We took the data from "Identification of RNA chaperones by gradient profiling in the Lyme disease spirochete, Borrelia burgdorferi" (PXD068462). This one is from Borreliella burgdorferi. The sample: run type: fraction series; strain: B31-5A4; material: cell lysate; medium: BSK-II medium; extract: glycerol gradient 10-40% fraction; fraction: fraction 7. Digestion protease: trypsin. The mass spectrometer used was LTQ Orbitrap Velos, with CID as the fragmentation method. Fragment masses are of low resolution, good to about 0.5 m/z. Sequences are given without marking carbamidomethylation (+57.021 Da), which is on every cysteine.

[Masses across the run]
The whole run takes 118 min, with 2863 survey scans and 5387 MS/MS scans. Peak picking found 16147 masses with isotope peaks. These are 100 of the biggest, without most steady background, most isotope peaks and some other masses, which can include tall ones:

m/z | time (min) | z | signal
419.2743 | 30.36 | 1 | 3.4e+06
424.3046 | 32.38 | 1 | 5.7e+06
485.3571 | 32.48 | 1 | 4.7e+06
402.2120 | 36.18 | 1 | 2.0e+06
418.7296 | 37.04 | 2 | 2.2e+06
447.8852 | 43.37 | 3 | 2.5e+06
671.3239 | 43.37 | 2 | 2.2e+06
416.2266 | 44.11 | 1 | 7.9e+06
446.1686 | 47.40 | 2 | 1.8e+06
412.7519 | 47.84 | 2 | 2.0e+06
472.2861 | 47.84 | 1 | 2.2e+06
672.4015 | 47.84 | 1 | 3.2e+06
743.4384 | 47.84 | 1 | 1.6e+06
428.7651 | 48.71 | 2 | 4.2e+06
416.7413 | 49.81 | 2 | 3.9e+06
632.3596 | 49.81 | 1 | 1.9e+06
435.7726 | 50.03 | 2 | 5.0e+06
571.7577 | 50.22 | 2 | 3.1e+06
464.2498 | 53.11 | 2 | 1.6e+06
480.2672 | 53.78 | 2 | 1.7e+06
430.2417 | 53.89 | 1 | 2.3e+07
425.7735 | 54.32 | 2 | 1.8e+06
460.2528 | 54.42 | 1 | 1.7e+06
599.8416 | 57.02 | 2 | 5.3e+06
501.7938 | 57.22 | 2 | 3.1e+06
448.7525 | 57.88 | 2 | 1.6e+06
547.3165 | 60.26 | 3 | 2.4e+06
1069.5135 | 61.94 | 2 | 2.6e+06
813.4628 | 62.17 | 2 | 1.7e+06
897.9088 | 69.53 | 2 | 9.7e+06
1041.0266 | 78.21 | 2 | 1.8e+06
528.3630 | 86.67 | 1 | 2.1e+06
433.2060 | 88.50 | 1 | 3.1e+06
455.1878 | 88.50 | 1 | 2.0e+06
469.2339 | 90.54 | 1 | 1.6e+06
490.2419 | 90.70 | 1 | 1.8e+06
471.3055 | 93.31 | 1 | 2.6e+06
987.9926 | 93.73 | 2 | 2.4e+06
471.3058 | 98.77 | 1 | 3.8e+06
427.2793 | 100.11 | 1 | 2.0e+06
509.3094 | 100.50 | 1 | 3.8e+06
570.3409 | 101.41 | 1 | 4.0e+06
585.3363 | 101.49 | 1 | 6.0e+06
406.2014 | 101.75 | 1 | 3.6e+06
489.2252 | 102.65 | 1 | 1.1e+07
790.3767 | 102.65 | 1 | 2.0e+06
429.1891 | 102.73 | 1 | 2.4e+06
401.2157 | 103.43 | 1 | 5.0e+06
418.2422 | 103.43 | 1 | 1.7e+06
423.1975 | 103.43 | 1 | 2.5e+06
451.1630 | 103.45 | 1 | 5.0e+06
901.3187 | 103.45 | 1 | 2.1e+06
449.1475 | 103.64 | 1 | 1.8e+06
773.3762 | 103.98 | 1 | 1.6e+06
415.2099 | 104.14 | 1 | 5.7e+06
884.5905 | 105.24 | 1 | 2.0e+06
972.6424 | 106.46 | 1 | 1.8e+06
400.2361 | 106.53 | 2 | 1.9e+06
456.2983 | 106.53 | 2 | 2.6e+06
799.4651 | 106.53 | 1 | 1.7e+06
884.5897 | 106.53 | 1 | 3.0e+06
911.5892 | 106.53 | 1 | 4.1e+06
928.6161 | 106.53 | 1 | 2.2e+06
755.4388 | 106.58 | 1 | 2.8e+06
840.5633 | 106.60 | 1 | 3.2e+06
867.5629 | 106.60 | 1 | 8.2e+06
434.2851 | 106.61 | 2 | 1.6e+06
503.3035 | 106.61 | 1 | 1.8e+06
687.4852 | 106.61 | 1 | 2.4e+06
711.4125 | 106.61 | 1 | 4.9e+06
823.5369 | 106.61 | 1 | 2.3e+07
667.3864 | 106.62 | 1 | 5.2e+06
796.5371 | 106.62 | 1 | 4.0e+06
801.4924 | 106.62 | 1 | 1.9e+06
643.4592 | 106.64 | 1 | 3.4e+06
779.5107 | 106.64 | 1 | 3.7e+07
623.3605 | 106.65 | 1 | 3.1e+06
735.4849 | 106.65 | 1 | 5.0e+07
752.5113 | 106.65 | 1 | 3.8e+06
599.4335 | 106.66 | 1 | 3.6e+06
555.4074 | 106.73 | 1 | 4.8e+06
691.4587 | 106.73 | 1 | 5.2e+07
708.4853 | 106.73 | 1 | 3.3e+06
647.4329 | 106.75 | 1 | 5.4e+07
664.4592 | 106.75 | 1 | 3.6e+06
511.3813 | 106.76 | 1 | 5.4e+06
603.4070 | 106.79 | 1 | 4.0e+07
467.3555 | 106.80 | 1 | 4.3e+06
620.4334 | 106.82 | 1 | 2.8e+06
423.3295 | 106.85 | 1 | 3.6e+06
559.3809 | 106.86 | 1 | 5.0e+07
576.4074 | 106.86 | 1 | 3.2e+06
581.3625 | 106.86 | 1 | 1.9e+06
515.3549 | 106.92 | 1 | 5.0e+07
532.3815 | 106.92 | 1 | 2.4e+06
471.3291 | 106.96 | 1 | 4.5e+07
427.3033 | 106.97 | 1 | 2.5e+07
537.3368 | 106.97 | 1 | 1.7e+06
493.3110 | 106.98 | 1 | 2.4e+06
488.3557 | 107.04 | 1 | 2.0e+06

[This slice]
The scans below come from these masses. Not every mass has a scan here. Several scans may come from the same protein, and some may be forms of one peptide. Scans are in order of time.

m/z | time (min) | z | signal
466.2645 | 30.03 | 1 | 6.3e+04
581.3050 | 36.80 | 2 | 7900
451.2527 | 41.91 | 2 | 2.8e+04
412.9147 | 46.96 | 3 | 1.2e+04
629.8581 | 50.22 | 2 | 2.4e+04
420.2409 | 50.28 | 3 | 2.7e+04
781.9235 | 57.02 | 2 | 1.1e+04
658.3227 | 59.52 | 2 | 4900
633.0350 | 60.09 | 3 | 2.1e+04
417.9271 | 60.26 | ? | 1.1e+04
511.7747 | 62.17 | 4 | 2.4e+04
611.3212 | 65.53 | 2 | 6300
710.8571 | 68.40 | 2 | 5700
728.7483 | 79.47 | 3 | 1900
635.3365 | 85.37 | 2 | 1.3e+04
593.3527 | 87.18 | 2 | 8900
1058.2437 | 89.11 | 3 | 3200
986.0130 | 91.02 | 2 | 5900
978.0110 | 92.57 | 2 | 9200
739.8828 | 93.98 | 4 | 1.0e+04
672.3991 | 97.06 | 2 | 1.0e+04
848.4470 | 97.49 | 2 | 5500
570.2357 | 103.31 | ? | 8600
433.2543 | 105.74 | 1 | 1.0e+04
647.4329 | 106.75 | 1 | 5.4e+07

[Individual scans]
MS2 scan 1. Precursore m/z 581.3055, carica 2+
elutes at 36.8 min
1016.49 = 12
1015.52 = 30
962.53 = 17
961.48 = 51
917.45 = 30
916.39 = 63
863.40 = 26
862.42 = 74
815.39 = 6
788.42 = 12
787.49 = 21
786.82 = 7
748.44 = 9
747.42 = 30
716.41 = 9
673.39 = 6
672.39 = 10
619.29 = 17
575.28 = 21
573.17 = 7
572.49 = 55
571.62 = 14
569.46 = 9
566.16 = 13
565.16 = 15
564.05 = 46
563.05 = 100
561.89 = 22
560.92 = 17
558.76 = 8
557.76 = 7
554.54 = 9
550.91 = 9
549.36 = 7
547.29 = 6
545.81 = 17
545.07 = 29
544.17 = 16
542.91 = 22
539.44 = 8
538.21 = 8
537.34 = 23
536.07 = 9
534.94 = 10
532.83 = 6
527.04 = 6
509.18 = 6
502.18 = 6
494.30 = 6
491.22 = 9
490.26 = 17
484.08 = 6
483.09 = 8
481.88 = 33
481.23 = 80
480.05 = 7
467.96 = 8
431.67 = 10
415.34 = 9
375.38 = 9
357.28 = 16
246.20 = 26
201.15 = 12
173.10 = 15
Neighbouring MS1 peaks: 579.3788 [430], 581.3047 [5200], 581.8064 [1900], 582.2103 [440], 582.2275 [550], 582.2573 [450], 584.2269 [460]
Candidates, best first: {"SLVDKEDEVK": "99%"}
Source protein: RNA-binding protein KhpA (khpA, O51639)
Ions assigned:
- a(2), 173.10
- b(2), 201.15
- y(2), 246.20
- b(4), 415.34
- y(7)++, 431.67
- y(8)++, 481.23
- y(4), 490.26
- prec-H2O++, 572.49
- y(5), 619.29
- b(6), 672.39
- y(6), 747.42
- y(6) 13C, 748.44
- b(7), 787.49
- b(7) 13C, 788.42
- y(7), 862.42
- y(7) 13C, 863.40
- b(8), 916.39
- b(8) 13C, 917.45
- y(8), 961.48
- y(8) 13C, 962.53
- b(9), 1015.52
- b(9) 13C, 1016.49

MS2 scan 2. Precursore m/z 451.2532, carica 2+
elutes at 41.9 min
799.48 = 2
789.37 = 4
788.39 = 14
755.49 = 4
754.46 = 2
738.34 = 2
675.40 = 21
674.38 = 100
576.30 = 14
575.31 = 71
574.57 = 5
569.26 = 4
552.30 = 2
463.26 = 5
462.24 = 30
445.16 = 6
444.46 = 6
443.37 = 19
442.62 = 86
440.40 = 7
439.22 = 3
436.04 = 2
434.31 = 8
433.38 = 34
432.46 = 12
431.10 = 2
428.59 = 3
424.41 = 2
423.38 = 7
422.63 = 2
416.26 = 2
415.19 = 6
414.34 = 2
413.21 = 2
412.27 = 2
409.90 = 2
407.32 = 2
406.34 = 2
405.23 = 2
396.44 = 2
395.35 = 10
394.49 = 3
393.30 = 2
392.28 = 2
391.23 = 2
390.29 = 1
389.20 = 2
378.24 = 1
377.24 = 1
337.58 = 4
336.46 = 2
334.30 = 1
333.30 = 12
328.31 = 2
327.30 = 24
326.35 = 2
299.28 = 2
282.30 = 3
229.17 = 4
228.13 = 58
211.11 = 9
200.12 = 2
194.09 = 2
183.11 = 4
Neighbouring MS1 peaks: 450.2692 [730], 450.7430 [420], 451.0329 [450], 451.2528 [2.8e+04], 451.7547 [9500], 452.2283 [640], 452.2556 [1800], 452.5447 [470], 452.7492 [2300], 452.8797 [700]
Candidates, best first: {"LNVIEGEK": "99%"}
Source protein: RNA-binding protein KhpA (khpA, O51639)
Ions assigned:
- b(2)-NH3, 211.11
- b(2), 228.13
- a(3), 299.28
- b(3), 327.30
- y(3), 333.30
- a(4), 412.27
- b(4), 440.40
- prec-H2O++, 442.62
- y(4)-NH3, 445.16
- y(4), 462.24
- y(4) 13C, 463.26
- b(5)-NH3, 552.30
- b(5), 569.26
- y(5), 575.31
- y(5) 13C, 576.30
- y(6), 674.38
- y(6) 13C, 675.40
- b(7)-NH3, 738.34
- b(7), 755.49
- y(7), 788.39
- y(7) 13C, 789.37

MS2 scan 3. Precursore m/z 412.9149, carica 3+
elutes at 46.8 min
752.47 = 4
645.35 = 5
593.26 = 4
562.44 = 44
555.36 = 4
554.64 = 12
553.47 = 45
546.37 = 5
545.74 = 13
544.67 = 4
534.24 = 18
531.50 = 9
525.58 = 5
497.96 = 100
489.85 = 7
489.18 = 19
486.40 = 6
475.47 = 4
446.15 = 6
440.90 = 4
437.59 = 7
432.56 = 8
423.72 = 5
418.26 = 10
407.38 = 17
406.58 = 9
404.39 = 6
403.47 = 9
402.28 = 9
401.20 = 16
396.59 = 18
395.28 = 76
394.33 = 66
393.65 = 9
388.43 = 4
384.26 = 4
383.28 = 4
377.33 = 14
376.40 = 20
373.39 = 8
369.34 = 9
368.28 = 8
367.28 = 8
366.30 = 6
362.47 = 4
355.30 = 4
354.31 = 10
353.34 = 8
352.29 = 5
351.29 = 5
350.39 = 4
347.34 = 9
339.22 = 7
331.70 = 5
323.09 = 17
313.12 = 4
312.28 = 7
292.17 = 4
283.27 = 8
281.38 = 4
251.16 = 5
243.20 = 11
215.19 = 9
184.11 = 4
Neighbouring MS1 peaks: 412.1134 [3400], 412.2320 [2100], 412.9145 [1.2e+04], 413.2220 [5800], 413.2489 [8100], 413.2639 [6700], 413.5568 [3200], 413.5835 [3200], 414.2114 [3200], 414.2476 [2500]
Candidates, best first: {"IENKEHLILK": "99%"}
Source protein: Co-chaperonin GroES (groES, O51683)
Ions assigned:
- a(2), 215.19
- y(5)++, 312.28
- b(6)-H2O++, 367.28
- y(3), 373.39
- b(6)++, 376.40
- y(7)++, 440.90
- y(4), 486.40
- y(8)++, 497.96
- b(9)++, 545.74
- y(9)-H2O++, 553.47
- y(9)++, 562.44
- y(6), 752.47

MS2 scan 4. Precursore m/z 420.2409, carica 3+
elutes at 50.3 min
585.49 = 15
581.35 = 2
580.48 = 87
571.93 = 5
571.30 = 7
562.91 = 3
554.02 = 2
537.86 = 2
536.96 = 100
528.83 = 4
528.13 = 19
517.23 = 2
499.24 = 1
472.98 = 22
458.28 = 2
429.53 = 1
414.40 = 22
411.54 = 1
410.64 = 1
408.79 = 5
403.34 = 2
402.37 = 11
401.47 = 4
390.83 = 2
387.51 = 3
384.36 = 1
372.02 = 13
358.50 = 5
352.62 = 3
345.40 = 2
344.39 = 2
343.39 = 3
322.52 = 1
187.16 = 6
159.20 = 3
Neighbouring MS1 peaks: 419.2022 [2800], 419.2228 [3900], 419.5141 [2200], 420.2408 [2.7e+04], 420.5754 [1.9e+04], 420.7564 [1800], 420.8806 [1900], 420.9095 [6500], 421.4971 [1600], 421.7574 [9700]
Candidates, best first: {"VSQSDVGKIIGR": "99%"}
Source protein: RNA-binding protein KhpA (khpA, O51639)
Ions assigned:
- a(2), 159.20
- b(2), 187.16
- y(7)++, 372.02
- b(8)++, 401.47
- b(4), 402.37
- b(4) 13C, 403.34
- prec-H2O+++, 414.40
- y(4), 458.28
- y(9)++, 472.98
- y(10)-H2O++, 528.13
- y(10)++, 536.96
- y(11)++, 580.48

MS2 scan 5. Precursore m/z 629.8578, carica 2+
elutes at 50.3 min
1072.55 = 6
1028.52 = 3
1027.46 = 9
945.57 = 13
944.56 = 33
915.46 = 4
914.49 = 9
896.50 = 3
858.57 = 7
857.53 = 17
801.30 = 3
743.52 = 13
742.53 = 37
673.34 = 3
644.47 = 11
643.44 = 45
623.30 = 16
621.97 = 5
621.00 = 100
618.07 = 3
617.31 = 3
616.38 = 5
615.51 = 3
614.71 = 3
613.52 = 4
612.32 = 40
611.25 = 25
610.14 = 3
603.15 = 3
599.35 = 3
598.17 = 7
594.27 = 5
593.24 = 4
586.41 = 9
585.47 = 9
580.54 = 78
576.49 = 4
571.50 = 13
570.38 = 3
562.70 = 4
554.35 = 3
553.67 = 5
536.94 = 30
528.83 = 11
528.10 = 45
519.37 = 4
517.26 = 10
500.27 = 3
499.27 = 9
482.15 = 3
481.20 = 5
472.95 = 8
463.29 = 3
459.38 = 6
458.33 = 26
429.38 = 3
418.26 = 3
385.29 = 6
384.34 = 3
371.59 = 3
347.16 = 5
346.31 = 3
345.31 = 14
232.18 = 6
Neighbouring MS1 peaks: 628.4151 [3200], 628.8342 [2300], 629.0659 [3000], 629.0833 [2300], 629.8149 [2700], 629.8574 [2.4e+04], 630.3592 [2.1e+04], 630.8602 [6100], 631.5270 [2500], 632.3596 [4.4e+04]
The same neutral mass as scan 4, in a different charge state and at about the same time. Recurring here: that scan's y(4), y(9)++, y(10)++ and y(11)++.
Candidates, best first: {"VSQSDVGKIIGR": "99%"}
Source protein: RNA-binding protein KhpA (khpA, O51639)
Ions assigned:
- y(2), 232.18
- y(3), 345.31
- b(4)-H2O, 384.34
- b(4)-NH3, 385.29
- y(8)++, 429.38
- y(4), 458.33
- y(4) 13C, 459.38
- y(9)++, 472.95
- b(5)-H2O, 499.27
- b(5), 517.26
- y(10)++, 536.94
- y(11)-H2O++, 571.50
- y(11)++, 580.54
- y(5), 586.41
- b(6), 616.38
- b(6) 13C, 617.31
- prec-H2O++, 621.00
- y(6), 643.44
- y(6) 13C, 644.47
- b(7), 673.34
- y(7), 742.53
- y(7) 13C, 743.52
- b(8), 801.30
- y(8), 857.53
- y(8) 13C, 858.57
- b(9)-H2O, 896.50
- b(9), 914.49
- b(9) 13C, 915.46
- y(9), 944.56
- y(9) 13C, 945.57
- b(10), 1027.46
- b(10) 13C, 1028.52
- y(10), 1072.55

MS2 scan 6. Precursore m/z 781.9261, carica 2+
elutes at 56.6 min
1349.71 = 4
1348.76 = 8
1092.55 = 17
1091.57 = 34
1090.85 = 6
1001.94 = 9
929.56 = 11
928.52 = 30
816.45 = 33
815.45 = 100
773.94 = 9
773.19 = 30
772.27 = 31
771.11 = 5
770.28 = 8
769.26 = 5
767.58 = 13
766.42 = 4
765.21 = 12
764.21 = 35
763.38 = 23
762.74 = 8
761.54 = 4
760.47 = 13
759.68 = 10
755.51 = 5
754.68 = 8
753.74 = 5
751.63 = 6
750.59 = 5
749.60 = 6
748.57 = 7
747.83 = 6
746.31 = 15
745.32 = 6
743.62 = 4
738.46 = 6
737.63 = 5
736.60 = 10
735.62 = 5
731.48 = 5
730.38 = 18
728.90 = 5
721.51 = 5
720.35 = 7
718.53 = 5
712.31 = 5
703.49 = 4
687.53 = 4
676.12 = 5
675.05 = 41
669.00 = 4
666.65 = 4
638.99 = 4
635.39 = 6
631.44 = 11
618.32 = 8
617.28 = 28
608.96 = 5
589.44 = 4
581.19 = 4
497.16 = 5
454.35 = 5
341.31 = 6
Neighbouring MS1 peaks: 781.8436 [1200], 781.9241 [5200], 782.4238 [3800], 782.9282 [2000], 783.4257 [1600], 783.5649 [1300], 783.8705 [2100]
Candidates, best first: {"TISGLYIPENAKEK": "99%"}
Source protein: Co-chaperonin GroES (groES, O51683)
Ions assigned:
- b(4)-H2O, 341.31
- b(5)-H2O, 454.35
- y(5), 589.44
- b(6)-H2O, 617.28
- b(6)-H2O 13C, 618.32
- y(11)++, 631.44
- b(6), 635.39
- y(12)++, 675.05
- y(6), 718.53
- b(7)-H2O, 730.38
- b(7), 748.57
- y(7), 815.45
- y(7) 13C, 816.45
- y(8), 928.52
- y(8) 13C, 929.56
- y(9), 1091.57
- y(9) 13C, 1092.55
- y(12), 1348.76
- y(12) 13C, 1349.71

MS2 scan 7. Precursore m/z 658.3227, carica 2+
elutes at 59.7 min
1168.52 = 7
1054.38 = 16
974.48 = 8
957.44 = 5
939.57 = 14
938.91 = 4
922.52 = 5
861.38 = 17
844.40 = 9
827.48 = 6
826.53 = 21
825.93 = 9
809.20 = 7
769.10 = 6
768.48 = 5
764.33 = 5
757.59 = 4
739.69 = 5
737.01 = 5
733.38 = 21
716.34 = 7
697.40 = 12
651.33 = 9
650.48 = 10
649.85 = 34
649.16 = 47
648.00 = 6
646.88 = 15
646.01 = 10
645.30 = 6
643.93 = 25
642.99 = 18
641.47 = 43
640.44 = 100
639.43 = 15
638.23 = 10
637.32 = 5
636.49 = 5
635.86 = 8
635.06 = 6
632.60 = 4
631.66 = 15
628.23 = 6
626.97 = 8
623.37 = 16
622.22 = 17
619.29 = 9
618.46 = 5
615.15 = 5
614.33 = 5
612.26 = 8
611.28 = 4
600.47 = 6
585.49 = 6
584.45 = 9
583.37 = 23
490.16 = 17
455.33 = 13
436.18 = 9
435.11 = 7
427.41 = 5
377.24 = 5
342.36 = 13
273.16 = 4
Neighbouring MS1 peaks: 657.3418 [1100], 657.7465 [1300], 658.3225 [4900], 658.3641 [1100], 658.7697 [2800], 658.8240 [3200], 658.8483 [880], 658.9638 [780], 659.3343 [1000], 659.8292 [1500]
Candidates, best first: {"IEVIQNELDNE": "99%"}
Source protein: Borrelia ORF-A superfamily (BB_0212, O51230)
Ions assigned:
- b(3), 342.36
- y(3), 377.24
- a(4), 427.41
- b(4), 455.33
- y(4), 490.16
- b(5), 583.37
- b(5) 13C, 584.45
- y(5), 619.29
- prec-H2O++, 649.16
- b(6), 697.40
- y(6)-NH3, 716.34
- y(6), 733.38
- b(7), 826.53
- b(7) 13C, 827.48
- y(7)-NH3, 844.40
- y(7), 861.38
- b(8)-NH3, 922.52
- b(8), 939.57
- y(8)-NH3, 957.44
- y(8), 974.48
- b(10), 1168.52

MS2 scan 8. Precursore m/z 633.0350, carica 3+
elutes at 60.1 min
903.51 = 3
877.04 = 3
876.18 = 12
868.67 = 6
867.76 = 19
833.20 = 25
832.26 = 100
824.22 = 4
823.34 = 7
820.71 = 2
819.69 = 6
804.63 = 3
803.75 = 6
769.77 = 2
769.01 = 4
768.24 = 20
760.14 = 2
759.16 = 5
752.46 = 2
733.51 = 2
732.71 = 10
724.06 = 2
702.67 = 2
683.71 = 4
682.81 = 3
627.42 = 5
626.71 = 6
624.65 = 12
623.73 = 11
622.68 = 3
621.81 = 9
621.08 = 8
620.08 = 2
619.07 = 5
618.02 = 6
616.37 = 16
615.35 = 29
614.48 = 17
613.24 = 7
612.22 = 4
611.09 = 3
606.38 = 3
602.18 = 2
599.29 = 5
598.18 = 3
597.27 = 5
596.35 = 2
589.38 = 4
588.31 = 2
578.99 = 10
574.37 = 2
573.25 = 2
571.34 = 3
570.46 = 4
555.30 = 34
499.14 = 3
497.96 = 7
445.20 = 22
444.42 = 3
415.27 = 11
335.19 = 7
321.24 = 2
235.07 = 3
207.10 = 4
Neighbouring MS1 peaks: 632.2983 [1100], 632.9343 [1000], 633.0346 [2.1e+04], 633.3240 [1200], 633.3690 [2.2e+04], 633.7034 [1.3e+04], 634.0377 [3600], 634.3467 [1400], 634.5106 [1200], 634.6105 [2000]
Relative to scan 3, this peptide measures about 660.36 Da heavier. The peaks in common include that scan's y(6) and y(8)++. Shifted by that mass, divided by the ion's charge: scan 3's b(9)++ to 876.18 (b(16)++ here).
Candidates, best first: {"YAGAAVKIENKEHLILK": "99%"}
Source protein: Co-chaperonin GroES (groES, O51683)
Ions assigned:
- a(2), 207.10
- b(2), 235.07
- y(8)++, 497.96
- y(15)+++, 555.30
- y(12)++, 732.71
- y(6), 752.46
- y(13)++, 768.24
- y(15)++, 832.26
- y(16)++, 867.76
- b(16)++, 876.18
- b(9), 903.51

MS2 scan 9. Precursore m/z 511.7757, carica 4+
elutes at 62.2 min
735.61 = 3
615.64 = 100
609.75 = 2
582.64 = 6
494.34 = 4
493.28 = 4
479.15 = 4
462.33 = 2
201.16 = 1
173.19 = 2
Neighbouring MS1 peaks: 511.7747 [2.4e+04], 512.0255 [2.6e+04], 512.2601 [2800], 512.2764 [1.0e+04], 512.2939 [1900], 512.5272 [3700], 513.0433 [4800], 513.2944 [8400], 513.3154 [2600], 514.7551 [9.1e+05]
Candidates, best first: {"SLVDKEDEVKLNVIEGEK": "60%"}
Source protein: RNA-binding protein KhpA (khpA, O51639), if the peptide is right
Ions assigned:
- b(2), 201.16
- y(15)+++, 582.64
- y(16)+++, 615.64
- b(13)++, 735.61

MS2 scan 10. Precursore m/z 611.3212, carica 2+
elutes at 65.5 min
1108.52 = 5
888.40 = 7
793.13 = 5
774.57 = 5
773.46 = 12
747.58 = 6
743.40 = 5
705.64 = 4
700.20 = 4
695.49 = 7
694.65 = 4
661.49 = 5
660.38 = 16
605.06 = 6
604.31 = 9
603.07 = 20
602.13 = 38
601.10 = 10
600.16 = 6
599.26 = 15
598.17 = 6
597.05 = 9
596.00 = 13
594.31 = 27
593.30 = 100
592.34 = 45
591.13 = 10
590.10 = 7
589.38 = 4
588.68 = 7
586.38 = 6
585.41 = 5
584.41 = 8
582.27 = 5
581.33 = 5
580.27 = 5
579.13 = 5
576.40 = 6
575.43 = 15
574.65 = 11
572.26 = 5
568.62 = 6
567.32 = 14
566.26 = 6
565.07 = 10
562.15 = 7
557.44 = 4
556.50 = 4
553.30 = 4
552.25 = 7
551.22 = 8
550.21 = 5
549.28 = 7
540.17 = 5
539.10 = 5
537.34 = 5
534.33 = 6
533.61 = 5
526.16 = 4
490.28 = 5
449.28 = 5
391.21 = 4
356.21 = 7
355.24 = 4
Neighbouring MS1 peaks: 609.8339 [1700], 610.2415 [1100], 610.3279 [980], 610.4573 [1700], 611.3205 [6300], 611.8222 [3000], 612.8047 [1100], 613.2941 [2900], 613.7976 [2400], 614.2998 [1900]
Candidates, best first: {"IGYDLGLVDEK": "99%"}
Source protein: tRNA uridine 5-carboxymethylaminomethyl modification enzyme MnmG (mnmG, P53362)
Ions assigned:
- y(3), 391.21
- b(4), 449.28
- y(4), 490.28
- b(5), 562.15
- b(6)-H2O, 601.10
- prec-H2O++, 602.13
- y(6), 660.38
- y(6) 13C, 661.49
- y(7), 773.46
- y(7) 13C, 774.57
- y(8), 888.40
- y(10), 1108.52

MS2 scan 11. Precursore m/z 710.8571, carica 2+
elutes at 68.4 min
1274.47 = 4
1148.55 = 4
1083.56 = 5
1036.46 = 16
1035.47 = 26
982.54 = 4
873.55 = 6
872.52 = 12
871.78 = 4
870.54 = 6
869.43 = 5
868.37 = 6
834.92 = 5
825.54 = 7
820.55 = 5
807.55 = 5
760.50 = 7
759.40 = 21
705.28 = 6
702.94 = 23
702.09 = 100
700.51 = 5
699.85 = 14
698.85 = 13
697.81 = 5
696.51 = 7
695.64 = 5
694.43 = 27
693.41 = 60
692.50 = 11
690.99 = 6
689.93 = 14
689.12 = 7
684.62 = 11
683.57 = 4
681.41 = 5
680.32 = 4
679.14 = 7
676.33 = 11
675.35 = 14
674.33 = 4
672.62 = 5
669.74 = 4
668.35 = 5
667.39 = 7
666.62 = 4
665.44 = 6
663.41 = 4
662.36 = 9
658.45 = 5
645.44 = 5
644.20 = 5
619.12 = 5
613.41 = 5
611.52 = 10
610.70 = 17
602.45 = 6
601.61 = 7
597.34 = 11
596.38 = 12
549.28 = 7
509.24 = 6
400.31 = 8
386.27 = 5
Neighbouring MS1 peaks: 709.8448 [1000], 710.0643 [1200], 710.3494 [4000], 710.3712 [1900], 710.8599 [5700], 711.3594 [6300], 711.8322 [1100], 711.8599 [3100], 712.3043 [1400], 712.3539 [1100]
Candidates, best first: {"SNAIYLYSFNTK": "99%"}
Source protein: Oligopeptide permease periplasmic binding protein (plpC, O52616)
Ions assigned:
- b(4), 386.27
- y(4), 509.24
- b(5), 549.28
- y(5), 596.38
- y(10)++, 610.70
- b(6)-NH3, 645.44
- b(6), 662.36
- b(6) 13C, 663.41
- y(11)++, 667.39
- prec-H2O++, 702.09
- y(6), 759.40
- y(6) 13C, 760.50
- b(7), 825.54
- y(7), 872.52
- y(7) 13C, 873.55
- y(8), 1035.47
- y(8) 13C, 1036.46
- y(9), 1148.55

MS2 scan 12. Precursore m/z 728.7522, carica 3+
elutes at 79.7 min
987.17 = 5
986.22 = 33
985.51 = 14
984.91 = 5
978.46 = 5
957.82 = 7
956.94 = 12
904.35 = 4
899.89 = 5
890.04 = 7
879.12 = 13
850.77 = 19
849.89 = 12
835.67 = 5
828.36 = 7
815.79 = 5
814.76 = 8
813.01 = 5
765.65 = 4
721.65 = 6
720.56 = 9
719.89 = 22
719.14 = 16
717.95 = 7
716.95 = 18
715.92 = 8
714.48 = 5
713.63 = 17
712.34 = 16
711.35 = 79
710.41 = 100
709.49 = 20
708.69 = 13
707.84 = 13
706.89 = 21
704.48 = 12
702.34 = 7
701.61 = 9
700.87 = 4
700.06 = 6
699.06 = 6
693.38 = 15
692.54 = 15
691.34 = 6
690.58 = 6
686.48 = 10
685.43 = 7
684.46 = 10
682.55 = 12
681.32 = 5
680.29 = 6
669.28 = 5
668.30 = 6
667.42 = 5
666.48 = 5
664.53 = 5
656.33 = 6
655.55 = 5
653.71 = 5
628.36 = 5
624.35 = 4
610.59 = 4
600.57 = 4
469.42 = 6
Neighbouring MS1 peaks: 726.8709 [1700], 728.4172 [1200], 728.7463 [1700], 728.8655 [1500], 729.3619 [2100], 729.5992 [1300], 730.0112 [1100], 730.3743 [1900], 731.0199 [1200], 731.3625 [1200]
Candidates, best first: no confident match

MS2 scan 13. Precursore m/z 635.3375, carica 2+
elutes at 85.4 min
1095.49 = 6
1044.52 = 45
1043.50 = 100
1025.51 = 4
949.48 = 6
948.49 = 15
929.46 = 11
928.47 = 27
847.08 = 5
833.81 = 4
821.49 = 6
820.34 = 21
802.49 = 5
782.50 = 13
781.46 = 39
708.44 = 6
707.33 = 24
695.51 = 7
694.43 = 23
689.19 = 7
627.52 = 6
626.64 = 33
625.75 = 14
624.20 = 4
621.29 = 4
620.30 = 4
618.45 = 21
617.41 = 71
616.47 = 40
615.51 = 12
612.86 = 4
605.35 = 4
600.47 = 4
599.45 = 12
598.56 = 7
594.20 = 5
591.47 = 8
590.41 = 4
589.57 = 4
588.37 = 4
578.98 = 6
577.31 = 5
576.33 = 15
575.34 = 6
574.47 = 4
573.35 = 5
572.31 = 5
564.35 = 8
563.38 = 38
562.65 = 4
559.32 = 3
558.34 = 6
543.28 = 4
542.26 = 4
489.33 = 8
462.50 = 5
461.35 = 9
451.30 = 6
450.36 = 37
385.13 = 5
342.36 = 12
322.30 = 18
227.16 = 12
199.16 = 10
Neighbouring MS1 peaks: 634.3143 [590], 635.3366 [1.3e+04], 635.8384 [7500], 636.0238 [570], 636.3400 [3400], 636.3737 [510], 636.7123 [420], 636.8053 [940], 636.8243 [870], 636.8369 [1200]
Candidates, best first: {"IIDFSMIQFR": "99%"}
Source protein: tRNA uridine 5-carboxymethylaminomethyl modification enzyme MnmG (mnmG, P53362)
Ions assigned:
- a(2), 199.16
- b(2), 227.16
- y(2), 322.30
- b(3), 342.36
- y(3), 450.36
- y(3) 13C, 451.30
- a(4), 461.35
- b(4), 489.33
- b(5)-H2O, 558.34
- y(4), 563.38
- y(4) 13C, 564.35
- b(5), 576.33
- b(5) 13C, 577.31
- y(9)++, 578.98
- prec-H2O++, 626.64
- y(5), 694.43
- y(5) 13C, 695.51
- b(6), 707.33
- b(6) 13C, 708.44
- y(6), 781.46
- y(6) 13C, 782.50
- b(7)-H2O, 802.49
- b(7), 820.34
- b(7) 13C, 821.49
- y(7), 928.47
- y(7) 13C, 929.46
- b(8), 948.49
- b(8) 13C, 949.48
- y(8)-H2O, 1025.51
- y(8), 1043.50
- y(8) 13C, 1044.52
- b(9), 1095.49

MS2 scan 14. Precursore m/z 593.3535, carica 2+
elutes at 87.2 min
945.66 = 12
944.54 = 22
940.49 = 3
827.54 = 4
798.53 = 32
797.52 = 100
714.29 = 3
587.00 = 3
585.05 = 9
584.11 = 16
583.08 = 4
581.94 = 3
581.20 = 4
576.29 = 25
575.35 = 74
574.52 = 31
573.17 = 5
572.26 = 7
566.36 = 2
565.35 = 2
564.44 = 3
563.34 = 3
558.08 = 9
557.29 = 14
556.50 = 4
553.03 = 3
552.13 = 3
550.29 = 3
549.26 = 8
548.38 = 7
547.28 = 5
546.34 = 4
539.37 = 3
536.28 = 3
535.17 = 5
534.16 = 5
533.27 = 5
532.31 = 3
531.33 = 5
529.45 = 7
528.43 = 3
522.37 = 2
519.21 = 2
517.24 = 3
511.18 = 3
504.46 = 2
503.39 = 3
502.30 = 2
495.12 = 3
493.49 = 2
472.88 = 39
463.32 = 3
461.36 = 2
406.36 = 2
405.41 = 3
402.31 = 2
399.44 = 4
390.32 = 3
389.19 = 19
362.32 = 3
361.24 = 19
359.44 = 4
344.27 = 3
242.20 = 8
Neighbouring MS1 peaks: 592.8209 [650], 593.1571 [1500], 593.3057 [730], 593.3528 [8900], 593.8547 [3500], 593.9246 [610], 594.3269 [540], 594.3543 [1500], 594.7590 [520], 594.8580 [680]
Candidates, best first: {"AGIFPDLIIAR": "99%"}
Source protein: CTP synthase (pyrG, O51522)
Ions assigned:
- b(3), 242.20
- a(4), 361.24
- b(4), 389.19
- b(4) 13C, 390.32
- y(8)++, 472.88
- prec-H2O++, 584.11
- b(7), 714.29
- y(7), 797.52
- y(7) 13C, 798.53
- b(8), 827.54
- b(9), 940.49
- y(8), 944.54
- y(8) 13C, 945.66

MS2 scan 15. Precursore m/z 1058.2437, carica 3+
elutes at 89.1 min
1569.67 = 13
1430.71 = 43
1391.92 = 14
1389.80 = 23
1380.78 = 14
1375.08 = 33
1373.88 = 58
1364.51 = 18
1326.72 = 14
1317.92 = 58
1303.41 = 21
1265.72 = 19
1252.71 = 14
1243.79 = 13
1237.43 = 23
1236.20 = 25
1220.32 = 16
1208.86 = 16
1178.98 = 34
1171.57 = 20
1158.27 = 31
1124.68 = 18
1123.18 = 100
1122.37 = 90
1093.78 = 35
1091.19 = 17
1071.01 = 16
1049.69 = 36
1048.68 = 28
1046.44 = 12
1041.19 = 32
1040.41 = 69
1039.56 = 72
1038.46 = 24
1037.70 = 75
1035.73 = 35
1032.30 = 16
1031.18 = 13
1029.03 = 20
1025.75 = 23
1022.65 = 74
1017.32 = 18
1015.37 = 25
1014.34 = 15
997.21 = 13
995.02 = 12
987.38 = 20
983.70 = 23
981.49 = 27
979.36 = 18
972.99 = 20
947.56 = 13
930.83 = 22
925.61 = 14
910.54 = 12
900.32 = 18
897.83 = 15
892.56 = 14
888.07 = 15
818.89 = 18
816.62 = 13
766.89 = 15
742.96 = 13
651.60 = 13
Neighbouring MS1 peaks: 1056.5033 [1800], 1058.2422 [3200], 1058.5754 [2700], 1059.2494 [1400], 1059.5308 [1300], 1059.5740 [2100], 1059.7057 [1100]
Candidates, best first: {"AAAVIIYNIGLQ(deam)NVQAGVVSQPAKDFLESR": "55%", "AAAVIIYNIGLQN(deam)VQAGVVSQPAKDFLESR": "10%", "AAAVIIYNIGLQNVQ(deam)AGVVSQPAKDFLESR": "10%", "AAAVIIYN(deam)IGLQNVQAGVVSQPAKDFLESR": "10%"}
Source protein: DUF1893 domain-containing protein (BB_0429, O51390)
Ions assigned for the first candidate:
- y(14)++, 766.89
- b(8), 816.62
- y(8)-H2O, 947.56
- y(18)++, 972.99
- y(27)+++, 987.38
- y(19)++, 1037.70
- y(20)++, 1093.78
- y(21)++, 1122.37
- y(22)++, 1178.98
- y(23)++, 1236.20
- b(25)-H2O++, 1252.71
- y(24)++, 1317.92
- b(27)++, 1391.92
- y(26)++, 1430.71
- b(15), 1569.67

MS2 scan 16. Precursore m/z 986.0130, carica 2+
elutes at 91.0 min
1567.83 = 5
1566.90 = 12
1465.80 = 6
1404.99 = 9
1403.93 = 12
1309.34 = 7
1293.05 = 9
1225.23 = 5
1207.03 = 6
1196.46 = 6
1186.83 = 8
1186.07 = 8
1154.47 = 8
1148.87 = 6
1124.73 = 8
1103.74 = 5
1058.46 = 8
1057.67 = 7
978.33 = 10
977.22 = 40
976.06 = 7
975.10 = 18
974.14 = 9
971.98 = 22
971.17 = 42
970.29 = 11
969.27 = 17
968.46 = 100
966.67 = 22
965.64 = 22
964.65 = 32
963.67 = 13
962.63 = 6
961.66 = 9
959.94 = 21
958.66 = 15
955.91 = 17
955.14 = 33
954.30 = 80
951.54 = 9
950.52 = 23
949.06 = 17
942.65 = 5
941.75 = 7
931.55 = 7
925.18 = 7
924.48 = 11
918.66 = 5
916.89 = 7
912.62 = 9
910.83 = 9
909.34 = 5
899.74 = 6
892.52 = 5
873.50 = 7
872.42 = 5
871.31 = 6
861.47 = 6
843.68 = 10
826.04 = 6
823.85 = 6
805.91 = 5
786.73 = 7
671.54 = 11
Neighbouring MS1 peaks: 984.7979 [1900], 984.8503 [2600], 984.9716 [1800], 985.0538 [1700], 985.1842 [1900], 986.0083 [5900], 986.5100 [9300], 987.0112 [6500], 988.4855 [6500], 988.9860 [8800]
Candidates, best first: {"M(ox)KEYGNEIELIEFIVK": "90%"}
Source protein: RNA-binding protein KhpA (khpA, O51639)
Ions assigned:
- y(7), 861.47
- y(15)++, 912.62
- prec-H2O++, 977.22
- y(9), 1103.74
- y(12), 1403.93
- y(12) 13C, 1404.99
- b(12), 1465.80
- y(13), 1566.90
- y(13) 13C, 1567.83

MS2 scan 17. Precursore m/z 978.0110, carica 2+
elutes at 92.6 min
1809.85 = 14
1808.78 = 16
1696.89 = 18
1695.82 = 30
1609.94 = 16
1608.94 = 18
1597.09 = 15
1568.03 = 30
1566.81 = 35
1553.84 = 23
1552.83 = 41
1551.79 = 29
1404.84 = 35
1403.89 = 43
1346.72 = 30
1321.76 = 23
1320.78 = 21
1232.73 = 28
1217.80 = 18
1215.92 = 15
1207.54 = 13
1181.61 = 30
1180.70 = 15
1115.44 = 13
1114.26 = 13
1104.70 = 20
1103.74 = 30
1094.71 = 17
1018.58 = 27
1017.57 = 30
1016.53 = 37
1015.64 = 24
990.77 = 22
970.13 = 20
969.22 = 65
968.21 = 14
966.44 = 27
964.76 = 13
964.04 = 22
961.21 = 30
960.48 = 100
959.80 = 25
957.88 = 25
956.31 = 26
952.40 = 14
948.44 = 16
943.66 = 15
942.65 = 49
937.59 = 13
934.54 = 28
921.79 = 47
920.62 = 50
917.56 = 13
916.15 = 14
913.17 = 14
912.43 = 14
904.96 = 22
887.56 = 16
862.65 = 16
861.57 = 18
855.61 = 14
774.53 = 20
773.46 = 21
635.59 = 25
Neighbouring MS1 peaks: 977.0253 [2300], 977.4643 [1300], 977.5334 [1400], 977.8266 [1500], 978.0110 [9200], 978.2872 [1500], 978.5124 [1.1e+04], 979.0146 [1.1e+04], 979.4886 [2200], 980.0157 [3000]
Against scan 16, this peptide measures about 16.00 Da lighter. Shared peaks include that scan's y(7), y(9), y(12), y(13) and y(15)++.
Candidates, best first: {"MKEYGNEIELIEFIVK": "99%"}
Source protein: RNA-binding protein KhpA (khpA, O51639)
Ions assigned:
- y(5), 635.59
- b(14)++, 855.61
- y(7), 861.57
- y(15)++, 912.43
- b(8)-NH3, 948.44
- prec-H2O++, 969.22
- y(8), 990.77
- y(9), 1103.74
- y(9) 13C, 1104.70
- b(10), 1207.54
- y(10), 1232.73
- b(11), 1320.78
- y(11), 1346.72
- y(12), 1403.89
- y(12) 13C, 1404.84
- y(13), 1566.81
- y(14), 1695.82
- y(14) 13C, 1696.89
- b(15), 1808.78
- b(15) 13C, 1809.85

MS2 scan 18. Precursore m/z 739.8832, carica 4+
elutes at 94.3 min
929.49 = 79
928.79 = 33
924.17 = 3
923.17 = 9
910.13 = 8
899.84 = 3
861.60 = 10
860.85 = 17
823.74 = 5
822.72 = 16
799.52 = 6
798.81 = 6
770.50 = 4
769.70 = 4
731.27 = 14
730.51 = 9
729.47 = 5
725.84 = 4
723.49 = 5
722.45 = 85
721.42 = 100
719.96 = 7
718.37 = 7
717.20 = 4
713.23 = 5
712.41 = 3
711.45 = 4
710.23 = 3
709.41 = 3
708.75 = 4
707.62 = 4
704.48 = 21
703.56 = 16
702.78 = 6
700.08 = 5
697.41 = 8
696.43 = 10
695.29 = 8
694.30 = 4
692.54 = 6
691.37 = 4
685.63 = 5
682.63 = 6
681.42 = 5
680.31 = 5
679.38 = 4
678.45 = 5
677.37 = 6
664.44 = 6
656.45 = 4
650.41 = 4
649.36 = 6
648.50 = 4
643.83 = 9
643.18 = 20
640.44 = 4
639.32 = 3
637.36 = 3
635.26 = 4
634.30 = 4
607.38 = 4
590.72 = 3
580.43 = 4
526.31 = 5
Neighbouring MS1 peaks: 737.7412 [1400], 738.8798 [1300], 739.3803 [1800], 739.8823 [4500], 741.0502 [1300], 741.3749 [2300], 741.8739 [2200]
Candidates, best first: no confident match

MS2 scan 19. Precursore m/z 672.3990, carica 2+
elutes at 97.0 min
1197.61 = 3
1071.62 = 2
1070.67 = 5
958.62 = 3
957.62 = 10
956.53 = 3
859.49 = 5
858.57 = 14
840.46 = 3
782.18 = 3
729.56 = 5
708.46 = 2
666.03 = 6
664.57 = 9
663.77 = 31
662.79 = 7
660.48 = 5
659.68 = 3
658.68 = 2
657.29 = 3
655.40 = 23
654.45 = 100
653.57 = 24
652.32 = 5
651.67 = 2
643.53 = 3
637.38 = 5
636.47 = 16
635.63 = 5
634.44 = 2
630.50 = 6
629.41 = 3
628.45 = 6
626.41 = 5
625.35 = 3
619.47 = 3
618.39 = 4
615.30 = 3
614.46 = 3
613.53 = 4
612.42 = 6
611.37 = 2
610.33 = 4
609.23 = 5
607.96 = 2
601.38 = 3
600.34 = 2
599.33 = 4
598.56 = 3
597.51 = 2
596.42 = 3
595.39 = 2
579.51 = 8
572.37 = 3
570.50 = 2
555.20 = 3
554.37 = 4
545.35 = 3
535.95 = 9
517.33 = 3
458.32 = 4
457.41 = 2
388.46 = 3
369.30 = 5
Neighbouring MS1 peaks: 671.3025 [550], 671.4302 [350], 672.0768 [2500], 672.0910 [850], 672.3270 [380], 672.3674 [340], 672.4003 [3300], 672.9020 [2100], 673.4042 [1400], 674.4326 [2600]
Candidates, best first: {"WSLVEVLEKLK": "99%"}
Source protein: Small ribosomal subunit protein uS17 (rpsQ, O51440)
Ions assigned:
- b(3)-H2O, 369.30
- y(3), 388.46
- a(4), 458.32
- y(4), 517.33
- y(9)++, 535.95
- y(5)-H2O, 612.42
- b(5), 615.30
- y(5), 630.50
- prec-H2O++, 663.77
- y(6), 729.56
- y(7)-H2O, 840.46
- y(7), 858.57
- y(7) 13C, 859.49
- b(8), 956.53
- y(8), 957.62
- y(8) 13C, 958.62
- y(9), 1070.67
- y(9) 13C, 1071.62

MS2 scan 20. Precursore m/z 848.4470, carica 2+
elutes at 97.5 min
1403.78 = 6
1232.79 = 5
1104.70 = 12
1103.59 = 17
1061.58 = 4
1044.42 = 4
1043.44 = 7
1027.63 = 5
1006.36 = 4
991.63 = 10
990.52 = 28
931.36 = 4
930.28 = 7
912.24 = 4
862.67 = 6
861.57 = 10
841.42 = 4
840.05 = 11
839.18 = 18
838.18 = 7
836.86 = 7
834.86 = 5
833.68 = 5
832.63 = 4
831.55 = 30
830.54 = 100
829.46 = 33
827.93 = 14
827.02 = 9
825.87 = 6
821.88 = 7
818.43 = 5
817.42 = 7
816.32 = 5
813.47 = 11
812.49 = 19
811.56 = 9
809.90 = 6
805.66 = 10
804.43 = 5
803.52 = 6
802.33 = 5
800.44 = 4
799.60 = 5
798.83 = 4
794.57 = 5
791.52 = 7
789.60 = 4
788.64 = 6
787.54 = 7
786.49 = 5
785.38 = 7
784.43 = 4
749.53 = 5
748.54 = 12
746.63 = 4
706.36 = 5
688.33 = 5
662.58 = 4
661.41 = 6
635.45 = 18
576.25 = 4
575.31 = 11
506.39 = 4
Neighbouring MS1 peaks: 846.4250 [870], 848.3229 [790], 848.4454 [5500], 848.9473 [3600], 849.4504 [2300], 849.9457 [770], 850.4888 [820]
Against scan 17, this peptide measures about 259.13 Da lighter. Recurring here: that scan's y(5), y(7), y(8), y(9), y(10) and y(12). Shifted by that mass: scan 17's b(11) to 1061.58 (b(9) here).
Candidates, best first: {"EYGNEIELIEFIVK": "99%"}
Source protein: RNA-binding protein KhpA (khpA, O51639)
Ions assigned:
- y(4), 506.39
- b(5)-H2O, 575.31
- y(5), 635.45
- b(6)-H2O, 688.33
- b(6), 706.36
- y(6), 748.54
- y(6) 13C, 749.53
- b(7)-H2O, 817.42
- y(7), 861.57
- y(7) 13C, 862.67
- y(8), 990.52
- y(8) 13C, 991.63
- b(9)-H2O, 1043.44
- b(9), 1061.58
- y(9), 1103.59
- y(9) 13C, 1104.70
- y(10), 1232.79
- y(12), 1403.78

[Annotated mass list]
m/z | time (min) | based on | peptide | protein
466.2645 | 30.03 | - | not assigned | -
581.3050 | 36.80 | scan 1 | SLVDKEDEVK | khpA
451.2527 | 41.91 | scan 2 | LNVIEGEK | khpA
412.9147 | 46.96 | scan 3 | IENKEHLILK | groES
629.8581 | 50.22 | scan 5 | VSQSDVGKIIGR | khpA
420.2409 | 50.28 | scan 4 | VSQSDVGKIIGR | khpA
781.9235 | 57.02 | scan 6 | TISGLYIPENAKEK | groES
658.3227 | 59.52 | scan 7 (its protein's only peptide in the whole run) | IEVIQNELDNE | Borrelia ORF-A superfamily (O51230) (rests on one peptide)
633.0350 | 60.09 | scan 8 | YAGAAVKIENKEHLILK | groES
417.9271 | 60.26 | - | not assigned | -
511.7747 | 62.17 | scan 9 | SLVDKEDEVKLNVIEGEK (uncertain) | khpA, if the peptide is right
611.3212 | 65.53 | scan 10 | IGYDLGLVDEK | mnmG
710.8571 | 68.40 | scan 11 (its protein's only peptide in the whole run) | SNAIYLYSFNTK | plpC (rests on one peptide)
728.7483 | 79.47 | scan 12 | not assigned | -
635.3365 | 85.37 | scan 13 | IIDFSMIQFR | mnmG
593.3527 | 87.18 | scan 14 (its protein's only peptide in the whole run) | AGIFPDLIIAR | pyrG (rests on one peptide)
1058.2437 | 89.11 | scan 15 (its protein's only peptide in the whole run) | AAAVIIYNIGLQ(deam)NVQAGVVSQPAKDFLESR (site uncertain) | DUF1893 domain-containing protein (O51390) (rests on one peptide)
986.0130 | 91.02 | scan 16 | M(ox)KEYGNEIELIEFIVK | khpA
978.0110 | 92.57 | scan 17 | MKEYGNEIELIEFIVK | khpA
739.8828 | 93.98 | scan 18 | not assigned | -
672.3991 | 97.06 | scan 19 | WSLVEVLEKLK | rpsQ
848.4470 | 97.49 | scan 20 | EYGNEIELIEFIVK | khpA
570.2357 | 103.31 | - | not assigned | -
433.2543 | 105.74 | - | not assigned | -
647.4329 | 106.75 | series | probably an ethoxylated polymer, in a series with steps of C2H4O | -

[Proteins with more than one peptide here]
- Scans 1, 2, 4, 5, 16, 17 and 20: 5 peptides of RNA-binding protein KhpA (khpA, O51639). These scans cover residues 1-34 and 42-53 of its 82 residues. Scan 9 may belong here too.
- Scans 3, 6 and 8: 3 peptides of Co-chaperonin GroES (groES, O51683). These scans cover residues 22-35 and 64-80 of its 90 residues.
- Scans 10 and 13: 2 peptides of tRNA uridine 5-carboxymethylaminomethyl modification enzyme MnmG (mnmG, P53362). These scans cover residues 69-78 and 448-458 of its 621 residues.